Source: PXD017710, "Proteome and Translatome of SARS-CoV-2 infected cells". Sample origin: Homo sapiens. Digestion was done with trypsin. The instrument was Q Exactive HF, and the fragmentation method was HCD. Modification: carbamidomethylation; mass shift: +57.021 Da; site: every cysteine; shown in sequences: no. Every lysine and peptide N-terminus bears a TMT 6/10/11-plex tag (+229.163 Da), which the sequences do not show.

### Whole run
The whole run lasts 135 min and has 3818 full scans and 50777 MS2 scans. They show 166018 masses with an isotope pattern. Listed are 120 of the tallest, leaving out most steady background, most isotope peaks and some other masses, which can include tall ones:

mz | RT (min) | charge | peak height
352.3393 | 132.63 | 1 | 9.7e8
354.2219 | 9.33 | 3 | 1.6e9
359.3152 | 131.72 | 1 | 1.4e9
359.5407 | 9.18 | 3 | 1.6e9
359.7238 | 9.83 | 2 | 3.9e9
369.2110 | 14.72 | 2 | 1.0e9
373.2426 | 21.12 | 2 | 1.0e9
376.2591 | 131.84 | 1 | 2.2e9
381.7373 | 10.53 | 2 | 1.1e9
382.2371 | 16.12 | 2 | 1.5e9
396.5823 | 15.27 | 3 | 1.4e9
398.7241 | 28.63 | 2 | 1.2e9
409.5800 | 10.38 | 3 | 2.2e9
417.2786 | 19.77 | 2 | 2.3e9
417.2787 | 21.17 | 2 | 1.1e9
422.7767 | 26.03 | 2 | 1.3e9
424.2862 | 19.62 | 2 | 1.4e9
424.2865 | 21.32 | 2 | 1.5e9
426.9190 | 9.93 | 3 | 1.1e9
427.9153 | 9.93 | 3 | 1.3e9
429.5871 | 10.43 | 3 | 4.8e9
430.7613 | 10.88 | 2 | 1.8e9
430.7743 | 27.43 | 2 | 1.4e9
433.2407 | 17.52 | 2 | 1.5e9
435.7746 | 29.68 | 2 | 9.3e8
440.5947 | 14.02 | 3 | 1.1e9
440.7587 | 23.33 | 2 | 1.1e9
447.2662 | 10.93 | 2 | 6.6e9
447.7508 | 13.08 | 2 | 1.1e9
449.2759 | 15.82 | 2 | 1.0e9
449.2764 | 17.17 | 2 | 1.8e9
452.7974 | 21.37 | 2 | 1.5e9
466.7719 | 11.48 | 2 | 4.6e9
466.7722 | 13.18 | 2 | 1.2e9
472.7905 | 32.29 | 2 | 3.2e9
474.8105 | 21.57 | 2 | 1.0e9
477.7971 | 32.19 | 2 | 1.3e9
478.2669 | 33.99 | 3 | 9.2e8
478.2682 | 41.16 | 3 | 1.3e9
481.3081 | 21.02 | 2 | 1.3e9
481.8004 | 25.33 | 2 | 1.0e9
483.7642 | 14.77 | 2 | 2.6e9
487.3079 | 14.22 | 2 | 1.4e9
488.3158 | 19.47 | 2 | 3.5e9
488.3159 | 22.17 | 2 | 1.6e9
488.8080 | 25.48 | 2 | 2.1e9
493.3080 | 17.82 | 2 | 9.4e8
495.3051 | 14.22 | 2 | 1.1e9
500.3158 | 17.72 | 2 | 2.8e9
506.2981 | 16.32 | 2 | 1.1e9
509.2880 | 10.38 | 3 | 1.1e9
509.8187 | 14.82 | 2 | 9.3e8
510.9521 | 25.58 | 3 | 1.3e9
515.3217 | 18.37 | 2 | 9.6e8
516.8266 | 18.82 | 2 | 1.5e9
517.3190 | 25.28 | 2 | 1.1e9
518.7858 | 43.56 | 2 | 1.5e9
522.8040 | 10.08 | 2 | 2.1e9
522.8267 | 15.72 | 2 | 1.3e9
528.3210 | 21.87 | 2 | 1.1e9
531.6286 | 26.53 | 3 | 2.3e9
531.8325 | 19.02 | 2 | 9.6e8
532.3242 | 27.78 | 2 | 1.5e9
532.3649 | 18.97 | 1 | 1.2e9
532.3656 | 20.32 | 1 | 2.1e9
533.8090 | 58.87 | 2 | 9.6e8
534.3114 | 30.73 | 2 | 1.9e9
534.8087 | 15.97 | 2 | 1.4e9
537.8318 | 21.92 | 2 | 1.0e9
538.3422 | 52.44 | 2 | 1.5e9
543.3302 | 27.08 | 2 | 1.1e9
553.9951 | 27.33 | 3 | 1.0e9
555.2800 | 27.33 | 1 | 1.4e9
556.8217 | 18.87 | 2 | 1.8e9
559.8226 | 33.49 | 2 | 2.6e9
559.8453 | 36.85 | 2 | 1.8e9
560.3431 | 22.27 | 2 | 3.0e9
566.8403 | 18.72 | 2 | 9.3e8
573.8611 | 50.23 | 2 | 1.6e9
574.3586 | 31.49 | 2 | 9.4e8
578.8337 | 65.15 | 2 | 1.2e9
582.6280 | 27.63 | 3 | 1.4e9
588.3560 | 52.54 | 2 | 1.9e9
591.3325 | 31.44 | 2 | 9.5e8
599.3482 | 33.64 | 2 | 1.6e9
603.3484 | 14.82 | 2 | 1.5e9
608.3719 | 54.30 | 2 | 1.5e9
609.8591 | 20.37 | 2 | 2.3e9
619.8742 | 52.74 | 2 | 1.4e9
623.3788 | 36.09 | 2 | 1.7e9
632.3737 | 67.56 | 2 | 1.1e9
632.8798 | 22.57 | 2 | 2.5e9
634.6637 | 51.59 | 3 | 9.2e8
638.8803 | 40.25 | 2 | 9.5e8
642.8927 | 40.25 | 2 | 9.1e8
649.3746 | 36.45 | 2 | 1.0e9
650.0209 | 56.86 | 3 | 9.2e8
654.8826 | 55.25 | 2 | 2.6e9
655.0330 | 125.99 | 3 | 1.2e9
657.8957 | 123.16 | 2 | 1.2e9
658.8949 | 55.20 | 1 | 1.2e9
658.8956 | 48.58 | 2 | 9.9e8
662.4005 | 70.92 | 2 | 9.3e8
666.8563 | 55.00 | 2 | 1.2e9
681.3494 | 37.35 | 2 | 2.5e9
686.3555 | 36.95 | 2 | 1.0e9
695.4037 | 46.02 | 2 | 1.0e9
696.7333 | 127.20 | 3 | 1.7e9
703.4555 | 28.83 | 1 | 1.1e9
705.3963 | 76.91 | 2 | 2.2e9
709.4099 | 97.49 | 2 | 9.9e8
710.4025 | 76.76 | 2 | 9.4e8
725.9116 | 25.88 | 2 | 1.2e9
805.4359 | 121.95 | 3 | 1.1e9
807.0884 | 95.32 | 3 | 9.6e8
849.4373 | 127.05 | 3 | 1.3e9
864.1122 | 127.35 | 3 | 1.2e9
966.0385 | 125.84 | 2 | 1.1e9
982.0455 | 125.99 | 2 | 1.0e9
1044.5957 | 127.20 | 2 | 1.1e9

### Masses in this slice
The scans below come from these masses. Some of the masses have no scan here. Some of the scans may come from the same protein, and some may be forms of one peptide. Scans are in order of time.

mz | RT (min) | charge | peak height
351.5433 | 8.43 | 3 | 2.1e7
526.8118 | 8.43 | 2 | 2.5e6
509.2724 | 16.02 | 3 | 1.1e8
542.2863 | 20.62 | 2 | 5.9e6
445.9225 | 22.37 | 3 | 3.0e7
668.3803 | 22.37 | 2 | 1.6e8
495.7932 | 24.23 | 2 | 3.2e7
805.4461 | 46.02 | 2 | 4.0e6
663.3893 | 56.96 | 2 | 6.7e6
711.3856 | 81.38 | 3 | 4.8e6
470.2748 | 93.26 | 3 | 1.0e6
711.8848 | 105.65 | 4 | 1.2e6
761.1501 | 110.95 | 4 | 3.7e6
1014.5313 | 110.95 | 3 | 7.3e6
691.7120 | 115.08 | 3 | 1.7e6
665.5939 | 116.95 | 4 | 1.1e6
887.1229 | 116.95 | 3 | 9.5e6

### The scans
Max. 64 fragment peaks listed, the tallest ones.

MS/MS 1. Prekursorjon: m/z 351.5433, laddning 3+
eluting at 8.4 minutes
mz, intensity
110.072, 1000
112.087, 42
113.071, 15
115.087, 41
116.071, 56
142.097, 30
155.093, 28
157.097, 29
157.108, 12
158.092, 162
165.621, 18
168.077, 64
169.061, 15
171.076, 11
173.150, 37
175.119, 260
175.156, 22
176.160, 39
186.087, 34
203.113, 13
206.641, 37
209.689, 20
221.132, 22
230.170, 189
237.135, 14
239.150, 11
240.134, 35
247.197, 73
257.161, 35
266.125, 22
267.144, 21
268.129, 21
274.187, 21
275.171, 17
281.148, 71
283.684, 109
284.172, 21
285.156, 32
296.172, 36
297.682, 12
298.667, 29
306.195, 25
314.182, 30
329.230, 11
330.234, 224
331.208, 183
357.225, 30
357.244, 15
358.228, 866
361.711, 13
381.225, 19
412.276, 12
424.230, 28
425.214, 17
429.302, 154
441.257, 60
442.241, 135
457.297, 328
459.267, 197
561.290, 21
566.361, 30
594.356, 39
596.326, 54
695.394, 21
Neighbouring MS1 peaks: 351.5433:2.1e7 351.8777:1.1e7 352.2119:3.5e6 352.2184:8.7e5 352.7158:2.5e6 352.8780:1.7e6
Hits:
#1 QVHQGVR 99%
Assignments: {"immonium H": 110.072, "immonium R-NH3": 112.087, "GV internal": 157.097, "y1-H2O+": 157.108, "y1-NH3+": 158.092, "y1+": 175.119, "QG internal": 186.087, "cleaved tag": 230.170, "VH internal": 237.135, "y2-NH3+": 257.161, "HQ internal": 266.125, "y2+": 274.187, "QGV internal": 285.156, "b3++": 297.682, "y5++": 298.667, "y3-NH3+": 314.182, "a1+": 330.234, "y3+": 331.208, "b1+": 358.228, "b4++": 361.711, "a2+": 429.302, "y4-H2O+": 441.257, "y4-NH3+": 442.241, "b2+": 457.297, "y4+": 459.267, "a3+": 566.361, "b3+": 594.356, "y5+": 596.326, "y6+": 695.394}

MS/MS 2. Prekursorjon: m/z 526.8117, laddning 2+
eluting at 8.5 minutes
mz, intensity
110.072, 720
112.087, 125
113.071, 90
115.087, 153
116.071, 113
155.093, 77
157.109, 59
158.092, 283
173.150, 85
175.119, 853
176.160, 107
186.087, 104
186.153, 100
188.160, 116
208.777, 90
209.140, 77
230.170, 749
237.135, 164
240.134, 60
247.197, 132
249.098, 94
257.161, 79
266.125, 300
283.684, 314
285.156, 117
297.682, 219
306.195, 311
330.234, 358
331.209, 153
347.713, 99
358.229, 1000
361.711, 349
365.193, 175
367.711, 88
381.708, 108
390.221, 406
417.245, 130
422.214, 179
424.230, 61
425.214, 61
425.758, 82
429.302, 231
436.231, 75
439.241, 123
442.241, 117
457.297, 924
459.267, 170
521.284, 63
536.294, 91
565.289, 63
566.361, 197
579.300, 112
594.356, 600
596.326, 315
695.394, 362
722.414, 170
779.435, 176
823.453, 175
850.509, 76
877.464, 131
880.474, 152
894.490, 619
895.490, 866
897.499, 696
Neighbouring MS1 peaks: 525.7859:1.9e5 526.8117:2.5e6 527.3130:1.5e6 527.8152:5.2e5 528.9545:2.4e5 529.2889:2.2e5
Same neutral mass as scan 1, in a different charge state and at about the same time. The peaks in common include that scan's b2+, b3+, b4++, y1+, y3+, y4+, y5+ and y6+.
Hits:
#1 QVHQGVR 99%
Assignments: {"immonium H": 110.072, "immonium R-NH3": 112.087, "y1-H2O+": 157.109, "y1-NH3+": 158.092, "y1+": 175.119, "QG internal": 186.087, "VH-CO internal": 209.140, "cleaved tag": 230.170, "VH internal": 237.135, "y2-NH3+": 257.161, "HQ internal": 266.125, "QGV internal": 285.156, "a1+": 330.234, "y3+": 331.209, "b1+": 358.229, "b4++": 361.711, "VHQ internal": 365.193, "b5-NH3++": 381.708, "b5++": 390.221, "VHQG internal": 422.214, "a2+": 429.302, "y4-NH3+": 442.241, "b2+": 457.297, "y4+": 459.267, "a3+": 566.361, "y5-NH3+": 579.300, "b3+": 594.356, "y5+": 596.326, "y6+": 695.394, "b4+": 722.414, "b5+": 779.435}

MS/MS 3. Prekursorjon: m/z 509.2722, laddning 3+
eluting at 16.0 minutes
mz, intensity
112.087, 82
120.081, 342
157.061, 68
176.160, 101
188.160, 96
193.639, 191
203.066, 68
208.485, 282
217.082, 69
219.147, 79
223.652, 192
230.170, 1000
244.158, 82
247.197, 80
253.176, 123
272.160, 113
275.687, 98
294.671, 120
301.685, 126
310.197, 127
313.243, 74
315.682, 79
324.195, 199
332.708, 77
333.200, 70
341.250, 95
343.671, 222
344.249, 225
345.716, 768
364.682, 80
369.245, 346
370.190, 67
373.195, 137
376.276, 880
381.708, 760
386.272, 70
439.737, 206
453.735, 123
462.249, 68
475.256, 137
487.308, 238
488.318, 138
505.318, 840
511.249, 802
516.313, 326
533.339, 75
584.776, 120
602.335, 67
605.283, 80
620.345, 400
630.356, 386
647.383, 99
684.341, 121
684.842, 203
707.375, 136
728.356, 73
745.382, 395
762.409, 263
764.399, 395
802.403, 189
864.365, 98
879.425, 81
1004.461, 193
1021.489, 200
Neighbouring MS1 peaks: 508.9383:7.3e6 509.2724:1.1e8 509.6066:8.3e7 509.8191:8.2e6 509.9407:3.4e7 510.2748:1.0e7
Hits:
#1 RFNDGSDEK 99%
Assignments: {"immonium R-NH3": 112.087, "immonium F": 120.081, "b1++": 193.639, "SD internal": 203.066, "cleaved tag": 230.170, "y2-H2O++": 244.158, "b3-NH3++": 315.682, "b3++": 324.195, "b4-NH3++": 373.195, "y1+": 376.276, "b4++": 381.708, "b1+": 386.272, "b6++": 453.735, "y2-H2O+": 487.308, "y2+": 505.318, "b7++": 511.249, "b2-NH3+": 516.313, "b2+": 533.339, "y3-H2O+": 602.335, "y3+": 620.345, "b3-NH3+": 630.356, "b3+": 647.383, "y4+": 707.375, "b4-NH3+": 745.382, "b4+": 762.409, "y5+": 764.399, "b5-NH3+": 802.403, "y6+": 879.425, "b7-NH3+": 1004.461, "b7+": 1021.489}

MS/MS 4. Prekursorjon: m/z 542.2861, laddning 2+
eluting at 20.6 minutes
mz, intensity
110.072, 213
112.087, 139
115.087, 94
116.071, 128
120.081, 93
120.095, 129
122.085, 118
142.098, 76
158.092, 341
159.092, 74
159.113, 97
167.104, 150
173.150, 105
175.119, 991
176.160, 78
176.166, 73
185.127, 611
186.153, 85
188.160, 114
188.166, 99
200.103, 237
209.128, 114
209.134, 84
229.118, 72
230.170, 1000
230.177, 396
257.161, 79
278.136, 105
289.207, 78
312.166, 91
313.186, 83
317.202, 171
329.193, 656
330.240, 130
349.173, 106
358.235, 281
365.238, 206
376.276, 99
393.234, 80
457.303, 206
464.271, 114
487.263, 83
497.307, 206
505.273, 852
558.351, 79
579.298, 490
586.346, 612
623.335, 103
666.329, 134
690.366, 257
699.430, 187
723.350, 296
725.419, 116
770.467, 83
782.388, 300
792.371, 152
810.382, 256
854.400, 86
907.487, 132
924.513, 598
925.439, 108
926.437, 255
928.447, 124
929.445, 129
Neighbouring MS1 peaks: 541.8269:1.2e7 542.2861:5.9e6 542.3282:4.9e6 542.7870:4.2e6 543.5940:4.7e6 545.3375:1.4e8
Hits:
#1 SFDSGSVR 99%
Assignments: {"immonium R-NH3": 112.087, "immonium F": 120.081, "y1-NH3+": 158.092, "y1+": 175.119, "cleaved tag": 230.170, "y2-NH3+": 257.161, "a1+": 289.207, "b1+": 317.202, "b2+": 464.271, "y5-H2O+": 487.263, "y5+": 505.273, "b3+": 579.298, "b4+": 666.329, "b5+": 723.350, "a6+": 782.388, "b6-H2O+": 792.371, "b6+": 810.382}

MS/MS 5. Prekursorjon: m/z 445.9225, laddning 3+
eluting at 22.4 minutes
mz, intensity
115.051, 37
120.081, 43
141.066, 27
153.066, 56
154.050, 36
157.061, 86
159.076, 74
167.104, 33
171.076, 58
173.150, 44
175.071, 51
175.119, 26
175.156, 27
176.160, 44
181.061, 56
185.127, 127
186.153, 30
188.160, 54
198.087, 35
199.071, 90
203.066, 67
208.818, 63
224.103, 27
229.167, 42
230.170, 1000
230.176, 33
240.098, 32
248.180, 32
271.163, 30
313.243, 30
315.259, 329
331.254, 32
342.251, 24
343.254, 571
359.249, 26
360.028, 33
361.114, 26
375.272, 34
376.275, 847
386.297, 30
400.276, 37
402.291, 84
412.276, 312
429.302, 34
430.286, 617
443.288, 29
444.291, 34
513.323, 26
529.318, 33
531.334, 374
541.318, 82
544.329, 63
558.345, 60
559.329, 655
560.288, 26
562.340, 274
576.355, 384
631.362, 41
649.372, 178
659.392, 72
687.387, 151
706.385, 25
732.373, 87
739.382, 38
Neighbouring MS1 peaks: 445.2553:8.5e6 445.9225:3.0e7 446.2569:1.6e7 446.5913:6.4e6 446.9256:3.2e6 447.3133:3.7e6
Hits:
#1 ISEQSDAK 99%
Assignments: {"SD-CO internal": 175.071, "SD internal": 203.066, "cleaved tag": 230.170, "a1+": 315.259, "b1+": 343.254, "y1-NH3+": 359.249, "y1+": 376.275, "a2+": 402.291, "b2-H2O+": 412.276, "y2-H2O+": 429.302, "b2+": 430.286, "a3+": 531.334, "b3-H2O+": 541.318, "y3-H2O+": 544.329, "b3+": 559.329, "y3+": 562.340, "y4-H2O+": 631.362, "y4+": 649.372, "a4+": 659.392, "b4+": 687.387}

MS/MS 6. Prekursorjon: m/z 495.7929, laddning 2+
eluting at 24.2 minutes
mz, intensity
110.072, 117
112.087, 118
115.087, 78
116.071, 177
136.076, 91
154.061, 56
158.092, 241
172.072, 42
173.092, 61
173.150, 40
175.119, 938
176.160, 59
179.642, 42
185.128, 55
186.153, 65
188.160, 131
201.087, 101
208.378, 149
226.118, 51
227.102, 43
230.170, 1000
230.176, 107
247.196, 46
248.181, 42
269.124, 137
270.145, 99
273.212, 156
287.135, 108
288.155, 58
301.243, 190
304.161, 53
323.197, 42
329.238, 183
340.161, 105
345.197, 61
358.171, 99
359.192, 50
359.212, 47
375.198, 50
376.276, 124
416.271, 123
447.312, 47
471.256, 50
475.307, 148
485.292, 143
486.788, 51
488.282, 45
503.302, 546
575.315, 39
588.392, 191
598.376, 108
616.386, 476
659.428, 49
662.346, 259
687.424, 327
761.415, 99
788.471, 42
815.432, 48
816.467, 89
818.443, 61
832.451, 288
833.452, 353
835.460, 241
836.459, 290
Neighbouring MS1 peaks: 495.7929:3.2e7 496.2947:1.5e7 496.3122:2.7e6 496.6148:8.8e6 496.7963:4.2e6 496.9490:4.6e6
Hits:
#1 VSSLAER 99%
Assignments: {"immonium R-NH3": 112.087, "y1-NH3+": 158.092, "AE-CO internal": 173.092, "y1+": 175.119, "LA internal": 185.128, "AE internal": 201.087, "cleaved tag": 230.170, "SSL-H2O internal": 270.145, "y2-NH3+": 287.135, "SSL internal": 288.155, "a1+": 301.243, "y2+": 304.161, "b1+": 329.238, "y3-NH3+": 358.171, "SSLA internal": 359.192, "y3+": 375.198, "b2+": 416.271, "y4-NH3+": 471.256, "a3+": 475.307, "b3-H2O+": 485.292, "precursor-H2O++": 486.788, "y4+": 488.282, "b3+": 503.302, "y5+": 575.315, "a4+": 588.392, "b4-H2O+": 598.376, "b4+": 616.386, "a5+": 659.428, "y6+": 662.346, "b5+": 687.424, "a6+": 788.471, "b6+": 816.467}

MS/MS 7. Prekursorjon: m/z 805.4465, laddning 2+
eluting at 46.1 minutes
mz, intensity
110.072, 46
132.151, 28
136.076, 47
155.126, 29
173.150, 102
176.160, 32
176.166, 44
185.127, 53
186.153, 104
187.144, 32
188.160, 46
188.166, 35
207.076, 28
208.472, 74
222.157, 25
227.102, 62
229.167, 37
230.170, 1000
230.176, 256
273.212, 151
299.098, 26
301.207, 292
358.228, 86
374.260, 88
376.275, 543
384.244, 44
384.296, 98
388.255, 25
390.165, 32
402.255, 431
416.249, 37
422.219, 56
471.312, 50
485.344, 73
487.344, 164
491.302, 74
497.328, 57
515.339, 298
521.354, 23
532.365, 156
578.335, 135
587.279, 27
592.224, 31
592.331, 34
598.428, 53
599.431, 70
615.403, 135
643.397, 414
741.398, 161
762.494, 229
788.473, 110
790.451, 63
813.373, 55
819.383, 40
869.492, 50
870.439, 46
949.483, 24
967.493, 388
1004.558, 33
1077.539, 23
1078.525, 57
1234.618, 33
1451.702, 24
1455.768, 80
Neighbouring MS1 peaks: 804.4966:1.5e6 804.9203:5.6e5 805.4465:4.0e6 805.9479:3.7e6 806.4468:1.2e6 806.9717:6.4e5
Hits:
#1 ATLQPEYSDK 99%
Assignments: {"immonium Y": 136.076, "PE internal": 227.102, "cleaved tag": 230.170, "a1+": 273.212, "b1+": 301.207, "a2+": 374.260, "y1+": 376.275, "b2-H2O+": 384.244, "PEY internal": 390.165, "b2+": 402.255, "a3+": 487.344, "y2+": 491.302, "b3-H2O+": 497.328, "b3+": 515.339, "y3+": 578.335, "PEYSD internal": 592.224, "a4+": 615.403, "b4+": 643.397, "y4+": 741.398, "b6+": 869.492, "y5+": 870.439, "y6-H2O+": 949.483, "y6+": 967.493, "y7-H2O+": 1077.539, "y7-NH3+": 1078.525, "b9+": 1234.618}

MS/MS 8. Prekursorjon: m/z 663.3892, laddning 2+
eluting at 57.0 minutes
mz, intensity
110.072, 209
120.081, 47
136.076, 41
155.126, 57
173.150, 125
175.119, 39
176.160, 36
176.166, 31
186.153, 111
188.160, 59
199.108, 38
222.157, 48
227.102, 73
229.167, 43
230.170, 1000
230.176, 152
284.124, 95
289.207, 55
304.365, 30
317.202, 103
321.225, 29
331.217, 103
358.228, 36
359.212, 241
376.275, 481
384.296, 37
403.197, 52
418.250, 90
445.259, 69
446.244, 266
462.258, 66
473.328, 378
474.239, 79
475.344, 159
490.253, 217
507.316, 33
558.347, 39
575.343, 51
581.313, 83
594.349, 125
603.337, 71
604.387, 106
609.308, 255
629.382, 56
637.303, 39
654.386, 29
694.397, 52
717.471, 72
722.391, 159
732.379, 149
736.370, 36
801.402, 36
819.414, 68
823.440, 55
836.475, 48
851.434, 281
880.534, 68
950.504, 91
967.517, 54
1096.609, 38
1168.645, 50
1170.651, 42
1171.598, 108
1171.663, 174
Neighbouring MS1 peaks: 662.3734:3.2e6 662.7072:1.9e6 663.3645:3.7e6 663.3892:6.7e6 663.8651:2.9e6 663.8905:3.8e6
Hits:
#1 SEYLEVK 99%
Assignments: {"immonium Y": 136.076, "cleaved tag": 230.170, "a1+": 289.207, "b1+": 317.202, "y1+": 376.275, "a2+": 418.250, "b2+": 446.244, "y2+": 475.344, "a3+": 581.313, "y3+": 604.387, "b3+": 609.308, "precursor-H2O++": 654.386, "a4+": 694.397, "y4+": 717.471, "b4+": 722.391, "a5+": 823.440, "b5+": 851.434, "y5+": 880.534, "b6+": 950.504}

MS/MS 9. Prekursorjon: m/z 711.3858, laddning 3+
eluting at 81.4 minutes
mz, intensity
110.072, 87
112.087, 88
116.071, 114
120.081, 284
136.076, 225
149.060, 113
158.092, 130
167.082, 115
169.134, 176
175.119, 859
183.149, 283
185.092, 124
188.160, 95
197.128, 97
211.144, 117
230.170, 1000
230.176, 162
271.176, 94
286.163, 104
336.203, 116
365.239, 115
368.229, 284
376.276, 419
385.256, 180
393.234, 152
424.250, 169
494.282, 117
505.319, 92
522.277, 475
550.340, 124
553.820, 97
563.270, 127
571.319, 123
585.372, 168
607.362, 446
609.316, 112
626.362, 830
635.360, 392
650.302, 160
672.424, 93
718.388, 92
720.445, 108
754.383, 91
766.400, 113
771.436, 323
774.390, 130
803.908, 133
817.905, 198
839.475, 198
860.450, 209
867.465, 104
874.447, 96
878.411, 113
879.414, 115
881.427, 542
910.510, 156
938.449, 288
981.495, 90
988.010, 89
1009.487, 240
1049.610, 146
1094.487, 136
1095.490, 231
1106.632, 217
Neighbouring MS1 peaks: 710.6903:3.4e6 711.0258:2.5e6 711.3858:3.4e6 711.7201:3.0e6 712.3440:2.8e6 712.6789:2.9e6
Hits:
#1 YEIMDGAPVRGESIPIR 99%
Assignments: {"immonium R-NH3": 112.087, "immonium Y": 136.076, "y1-NH3+": 158.092, "PV-CO internal": 169.134, "y1+": 175.119, "IP-CO internal": 183.149, "PV internal": 197.128, "IP internal": 211.144, "cleaved tag": 230.170, "y2-NH3+": 271.176, "a1+": 365.239, "y3-NH3+": 368.229, "y3+": 385.256, "b1+": 393.234, "a2+": 494.282, "b2+": 522.277, "y10-NH3++": 553.820, "y5+": 585.372, "a3+": 607.362, "y12++": 626.362, "b3+": 635.360, "b4+": 766.400, "y7+": 771.436, "b12++": 774.390, "b13++": 817.905, "b14++": 874.447, "b5+": 881.427, "y8-NH3+": 910.510, "b6+": 938.449, "a7+": 981.495, "b7+": 1009.487, "y10-NH3+": 1106.632}

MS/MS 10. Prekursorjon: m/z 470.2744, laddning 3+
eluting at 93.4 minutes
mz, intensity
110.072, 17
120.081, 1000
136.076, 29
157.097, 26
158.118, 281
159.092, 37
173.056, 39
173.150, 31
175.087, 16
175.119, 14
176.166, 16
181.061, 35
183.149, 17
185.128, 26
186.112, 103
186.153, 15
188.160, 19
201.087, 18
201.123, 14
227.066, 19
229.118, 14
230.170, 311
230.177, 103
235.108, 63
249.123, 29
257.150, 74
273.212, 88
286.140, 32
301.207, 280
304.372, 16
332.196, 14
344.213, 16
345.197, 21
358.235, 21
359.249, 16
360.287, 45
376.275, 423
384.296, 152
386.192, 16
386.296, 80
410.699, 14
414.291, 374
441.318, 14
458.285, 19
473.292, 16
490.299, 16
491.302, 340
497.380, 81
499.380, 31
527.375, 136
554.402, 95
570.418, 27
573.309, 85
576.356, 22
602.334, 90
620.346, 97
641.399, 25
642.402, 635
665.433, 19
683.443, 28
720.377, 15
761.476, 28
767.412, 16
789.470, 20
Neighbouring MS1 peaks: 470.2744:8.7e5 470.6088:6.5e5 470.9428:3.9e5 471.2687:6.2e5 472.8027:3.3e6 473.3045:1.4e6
Hits:
#1 ALLDFEDK 99%
Assignments: {"immonium F": 120.081, "LD-CO internal": 201.123, "LD internal": 229.118, "cleaved tag": 230.170, "a1+": 273.212, "b1+": 301.207, "y1-NH3+": 359.249, "y1+": 376.275, "a2+": 386.296, "b2+": 414.291, "y2-H2O+": 473.292, "y2+": 491.302, "a3+": 499.380, "b3+": 527.375, "y3-H2O+": 602.334, "y3+": 620.346, "b4+": 642.402, "a5+": 761.476, "y4+": 767.412, "b5+": 789.470}

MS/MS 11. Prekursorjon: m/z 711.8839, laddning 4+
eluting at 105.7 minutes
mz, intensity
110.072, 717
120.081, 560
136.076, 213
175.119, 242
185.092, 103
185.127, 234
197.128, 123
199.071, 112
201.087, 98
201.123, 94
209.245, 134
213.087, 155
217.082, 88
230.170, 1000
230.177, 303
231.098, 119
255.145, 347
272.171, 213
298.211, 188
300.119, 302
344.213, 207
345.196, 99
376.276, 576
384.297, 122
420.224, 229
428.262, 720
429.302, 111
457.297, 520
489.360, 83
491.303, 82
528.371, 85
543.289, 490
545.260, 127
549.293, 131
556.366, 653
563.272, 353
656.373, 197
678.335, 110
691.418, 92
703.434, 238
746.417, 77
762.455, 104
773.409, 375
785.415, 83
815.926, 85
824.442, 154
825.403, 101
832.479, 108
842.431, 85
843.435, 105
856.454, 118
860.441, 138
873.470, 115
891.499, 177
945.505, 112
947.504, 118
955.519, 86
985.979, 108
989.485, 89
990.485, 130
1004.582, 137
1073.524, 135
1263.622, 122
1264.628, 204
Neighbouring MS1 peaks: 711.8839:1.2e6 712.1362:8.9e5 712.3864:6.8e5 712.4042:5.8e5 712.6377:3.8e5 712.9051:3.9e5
Hits: unidentified

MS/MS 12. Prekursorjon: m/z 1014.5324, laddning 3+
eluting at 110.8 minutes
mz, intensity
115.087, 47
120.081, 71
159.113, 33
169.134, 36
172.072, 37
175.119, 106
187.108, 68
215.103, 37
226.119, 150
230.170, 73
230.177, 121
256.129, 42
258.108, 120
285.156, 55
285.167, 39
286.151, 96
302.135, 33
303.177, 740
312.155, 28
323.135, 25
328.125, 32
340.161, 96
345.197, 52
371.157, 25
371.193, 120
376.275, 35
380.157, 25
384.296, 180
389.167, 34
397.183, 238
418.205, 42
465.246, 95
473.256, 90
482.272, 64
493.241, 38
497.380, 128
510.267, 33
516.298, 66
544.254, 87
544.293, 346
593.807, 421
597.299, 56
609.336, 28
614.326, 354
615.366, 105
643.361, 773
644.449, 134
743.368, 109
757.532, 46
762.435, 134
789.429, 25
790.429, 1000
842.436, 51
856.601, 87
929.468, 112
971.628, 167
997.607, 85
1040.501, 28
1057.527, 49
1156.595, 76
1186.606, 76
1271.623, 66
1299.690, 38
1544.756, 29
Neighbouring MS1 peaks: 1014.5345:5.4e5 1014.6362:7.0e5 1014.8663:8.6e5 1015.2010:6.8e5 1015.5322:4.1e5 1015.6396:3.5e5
Hits:
#1 DQAVFPQNGLVVSSVDVQSVEPVDQR 99%
Assignments: {"immonium F": 120.081, "VS-CO internal": 159.113, "NG internal": 172.072, "y1+": 175.119, "VS internal": 187.108, "VD internal": 215.103, "PQ internal": 226.119, "cleaved tag": 230.170, "NGL internal": 285.156, "y2-H2O+": 285.167, "y2-NH3+": 286.151, "SVD internal": 302.135, "y2+": 303.177, "PVD internal": 312.155, "PQN internal": 340.161, "b1+": 345.197, "SSVD internal": 389.167, "PQNG internal": 397.183, "y3+": 418.205, "b2+": 473.256, "PQNGL internal": 510.267, "a3+": 516.298, "b3+": 544.293, "y5-NH3+": 597.299, "PQNGLV internal": 609.336, "y5+": 614.326, "a4+": 615.366, "b4+": 643.361, "y6+": 743.368, "a5+": 762.435, "b5+": 790.429, "y7+": 842.436, "y8+": 929.468, "y9-NH3+": 1040.501, "y9+": 1057.527, "y10+": 1156.595, "b9+": 1186.606, "y11+": 1271.623, "b10+": 1299.690, "y14+": 1544.756}

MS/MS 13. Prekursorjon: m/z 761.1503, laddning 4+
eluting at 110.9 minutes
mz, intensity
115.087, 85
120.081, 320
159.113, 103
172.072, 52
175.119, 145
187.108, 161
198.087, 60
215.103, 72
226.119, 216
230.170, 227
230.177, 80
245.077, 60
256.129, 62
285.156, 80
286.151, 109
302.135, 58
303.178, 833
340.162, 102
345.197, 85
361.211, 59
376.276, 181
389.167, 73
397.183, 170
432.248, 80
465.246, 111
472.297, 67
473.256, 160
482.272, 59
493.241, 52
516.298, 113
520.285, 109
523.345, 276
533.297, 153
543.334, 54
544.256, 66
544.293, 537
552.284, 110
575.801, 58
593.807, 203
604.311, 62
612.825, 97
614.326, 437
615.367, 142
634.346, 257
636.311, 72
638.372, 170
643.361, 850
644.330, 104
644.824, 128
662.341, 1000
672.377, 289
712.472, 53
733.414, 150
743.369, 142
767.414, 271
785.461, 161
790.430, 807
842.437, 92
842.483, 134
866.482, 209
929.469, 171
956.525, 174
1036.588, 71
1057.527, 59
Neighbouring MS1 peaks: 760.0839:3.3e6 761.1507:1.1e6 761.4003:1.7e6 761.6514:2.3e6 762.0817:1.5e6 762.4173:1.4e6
Same neutral mass as scan 12, at another charge and at about the same time. Recurring here: scan 12's b5+, y1+, y2+, y5+, y6+, y7+, y8+ and y9+.
Hits:
#1 DQAVFPQNGLVVSSVDVQSVEPVDQR 99%
Assignments: {"immonium F": 120.081, "VS-CO internal": 159.113, "NG internal": 172.072, "y1+": 175.119, "VS internal": 187.108, "VD internal": 215.103, "PQ internal": 226.119, "cleaved tag": 230.170, "NGL internal": 285.156, "y2-NH3+": 286.151, "SVD internal": 302.135, "y2+": 303.178, "PQN internal": 340.162, "b1+": 345.197, "SSVD internal": 389.167, "PQNG internal": 397.183, "b2+": 473.256, "a3+": 516.298, "b3+": 544.293, "y5+": 614.326, "a4+": 615.367, "y11++": 636.311, "b4+": 643.361, "y6+": 743.369, "b5+": 790.430, "y7+": 842.437, "y8+": 929.469, "y9+": 1057.527}

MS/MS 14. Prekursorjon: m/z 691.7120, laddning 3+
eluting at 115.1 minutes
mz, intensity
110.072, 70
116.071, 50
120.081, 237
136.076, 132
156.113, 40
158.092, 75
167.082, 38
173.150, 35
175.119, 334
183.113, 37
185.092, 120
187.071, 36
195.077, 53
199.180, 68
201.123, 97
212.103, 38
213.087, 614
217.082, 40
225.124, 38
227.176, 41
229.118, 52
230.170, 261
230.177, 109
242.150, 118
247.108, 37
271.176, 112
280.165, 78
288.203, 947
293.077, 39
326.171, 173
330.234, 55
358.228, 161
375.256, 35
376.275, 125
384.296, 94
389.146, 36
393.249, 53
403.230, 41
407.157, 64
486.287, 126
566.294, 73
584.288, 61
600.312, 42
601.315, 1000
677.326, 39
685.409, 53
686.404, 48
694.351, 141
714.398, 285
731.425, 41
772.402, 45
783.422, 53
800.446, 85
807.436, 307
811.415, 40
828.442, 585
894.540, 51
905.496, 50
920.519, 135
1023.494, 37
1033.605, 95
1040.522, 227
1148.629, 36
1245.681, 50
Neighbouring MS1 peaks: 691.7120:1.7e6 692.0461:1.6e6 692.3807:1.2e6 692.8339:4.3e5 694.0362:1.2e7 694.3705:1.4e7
Hits:
#1 QQDLNPDLILQYDIR 99%
Assignments: {"immonium Y": 136.076, "y1-NH3+": 158.092, "y1+": 175.119, "PD-CO internal": 185.092, "LI-CO internal": 199.180, "DL-CO internal": 201.123, "NP internal": 212.103, "PD internal": 213.087, "LI internal": 227.176, "DL internal": 229.118, "cleaved tag": 230.170, "LQ internal": 242.150, "y2-NH3+": 271.176, "y2+": 288.203, "PDL internal": 326.171, "a1+": 330.234, "b1+": 358.228, "y3+": 403.230, "QYD internal": 407.157, "b2+": 486.287, "y4+": 566.294, "b3-NH3+": 584.288, "b3+": 601.315, "y5-NH3+": 677.326, "a4+": 686.404, "y5+": 694.351, "b4+": 714.398, "a5+": 800.446, "y6+": 807.436, "b5-NH3+": 811.415, "b5+": 828.442, "y7+": 920.519, "b7-NH3+": 1023.494, "y8+": 1033.605, "b7+": 1040.522, "y9+": 1148.629, "y10+": 1245.681}

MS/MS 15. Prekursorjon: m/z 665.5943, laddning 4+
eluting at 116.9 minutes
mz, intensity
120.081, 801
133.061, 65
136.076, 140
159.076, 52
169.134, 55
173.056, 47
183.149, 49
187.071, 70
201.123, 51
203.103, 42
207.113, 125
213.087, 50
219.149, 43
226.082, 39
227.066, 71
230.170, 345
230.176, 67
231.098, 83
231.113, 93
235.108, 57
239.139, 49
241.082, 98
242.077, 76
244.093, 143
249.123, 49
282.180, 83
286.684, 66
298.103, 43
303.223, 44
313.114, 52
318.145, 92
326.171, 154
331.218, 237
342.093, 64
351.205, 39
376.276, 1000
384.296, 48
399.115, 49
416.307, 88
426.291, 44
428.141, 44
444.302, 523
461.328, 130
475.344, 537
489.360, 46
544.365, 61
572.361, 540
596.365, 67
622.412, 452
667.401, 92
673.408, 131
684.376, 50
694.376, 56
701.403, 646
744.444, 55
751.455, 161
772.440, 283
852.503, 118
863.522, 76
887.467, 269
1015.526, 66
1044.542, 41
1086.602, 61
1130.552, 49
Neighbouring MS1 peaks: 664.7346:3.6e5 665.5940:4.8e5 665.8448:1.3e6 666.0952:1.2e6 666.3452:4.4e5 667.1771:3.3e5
Hits:
#1 TIQEADQDGDSAISFTEFVK 99%
Assignments: {"immonium F": 120.081, "SA internal": 159.076, "DG internal": 173.056, "AD internal": 187.071, "IS internal": 201.123, "TE-CO internal": 203.103, "SF-CO internal": 207.113, "TE-H2O internal": 213.087, "cleaved tag": 230.170, "TE internal": 231.098, "FT-H2O internal": 231.113, "SF internal": 235.108, "DQ internal": 244.093, "FT internal": 249.123, "a1+": 303.223, "b1+": 331.218, "y1+": 376.276, "a2+": 416.307, "b2-H2O+": 426.291, "b2+": 444.302, "y2+": 475.344, "a3+": 544.365, "b3+": 572.361, "y3+": 622.412, "a4+": 673.408, "b4-NH3+": 684.376, "b4+": 701.403, "a5+": 744.444, "y4+": 751.455, "b5+": 772.440, "y5+": 852.503, "b6+": 887.467, "b7+": 1015.526, "y7+": 1086.602, "b8+": 1130.552}

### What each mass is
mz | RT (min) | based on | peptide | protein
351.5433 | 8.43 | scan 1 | QVHQGVR | CPD
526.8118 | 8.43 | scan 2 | QVHQGVR | CPD
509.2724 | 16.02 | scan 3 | RFNDGSDEK | ATP5F1A
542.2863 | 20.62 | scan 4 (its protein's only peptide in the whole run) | SFDSGSVR | IRF6 (rests on one peptide)
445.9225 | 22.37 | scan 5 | ISEQSDAK | ATP5F1A
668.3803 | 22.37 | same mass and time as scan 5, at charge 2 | ISEQSDAK | ATP5F1A
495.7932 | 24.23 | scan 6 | VSSLAER | WASF2 (or a close relative)
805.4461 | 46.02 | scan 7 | ATLQPEYSDK | POLA1
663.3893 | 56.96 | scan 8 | SEYLEVK | POLA1
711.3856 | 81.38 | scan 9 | YEIMDGAPVRGESIPIR | VPS26B
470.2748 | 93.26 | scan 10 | ALLDFEDK | MVP
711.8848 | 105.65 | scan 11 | unknown | -
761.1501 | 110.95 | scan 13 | DQAVFPQNGLVVSSVDVQSVEPVDQR | MVP
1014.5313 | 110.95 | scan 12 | DQAVFPQNGLVVSSVDVQSVEPVDQR | MVP
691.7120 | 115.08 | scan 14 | QQDLNPDLILQYDIR | POLA1
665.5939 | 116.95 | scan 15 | TIQEADQDGDSAISFTEFVK | CHP1
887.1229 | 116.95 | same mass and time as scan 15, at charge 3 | TIQEADQDGDSAISFTEFVK | CHP1

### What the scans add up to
- Scans 3 and 5: 2 peptides of ATP synthase F(1) complex subunit alpha, mitochondrial (ATP5F1A, P25705). These scans cover residues 231-239 and 532-539 of its 553 residues.
- Scans 7, 8 and 14: 3 peptides of DNA polymerase alpha catalytic subunit (POLA1, P09884). These scans cover residues 450-456, 931-945 and 1377-1386 of its 1462 residues.
- Scans 10, 12 and 13: 2 peptides of Major vault protein (MVP, Q14764). These scans cover residues 125-132 and 624-649 of its 893 residues.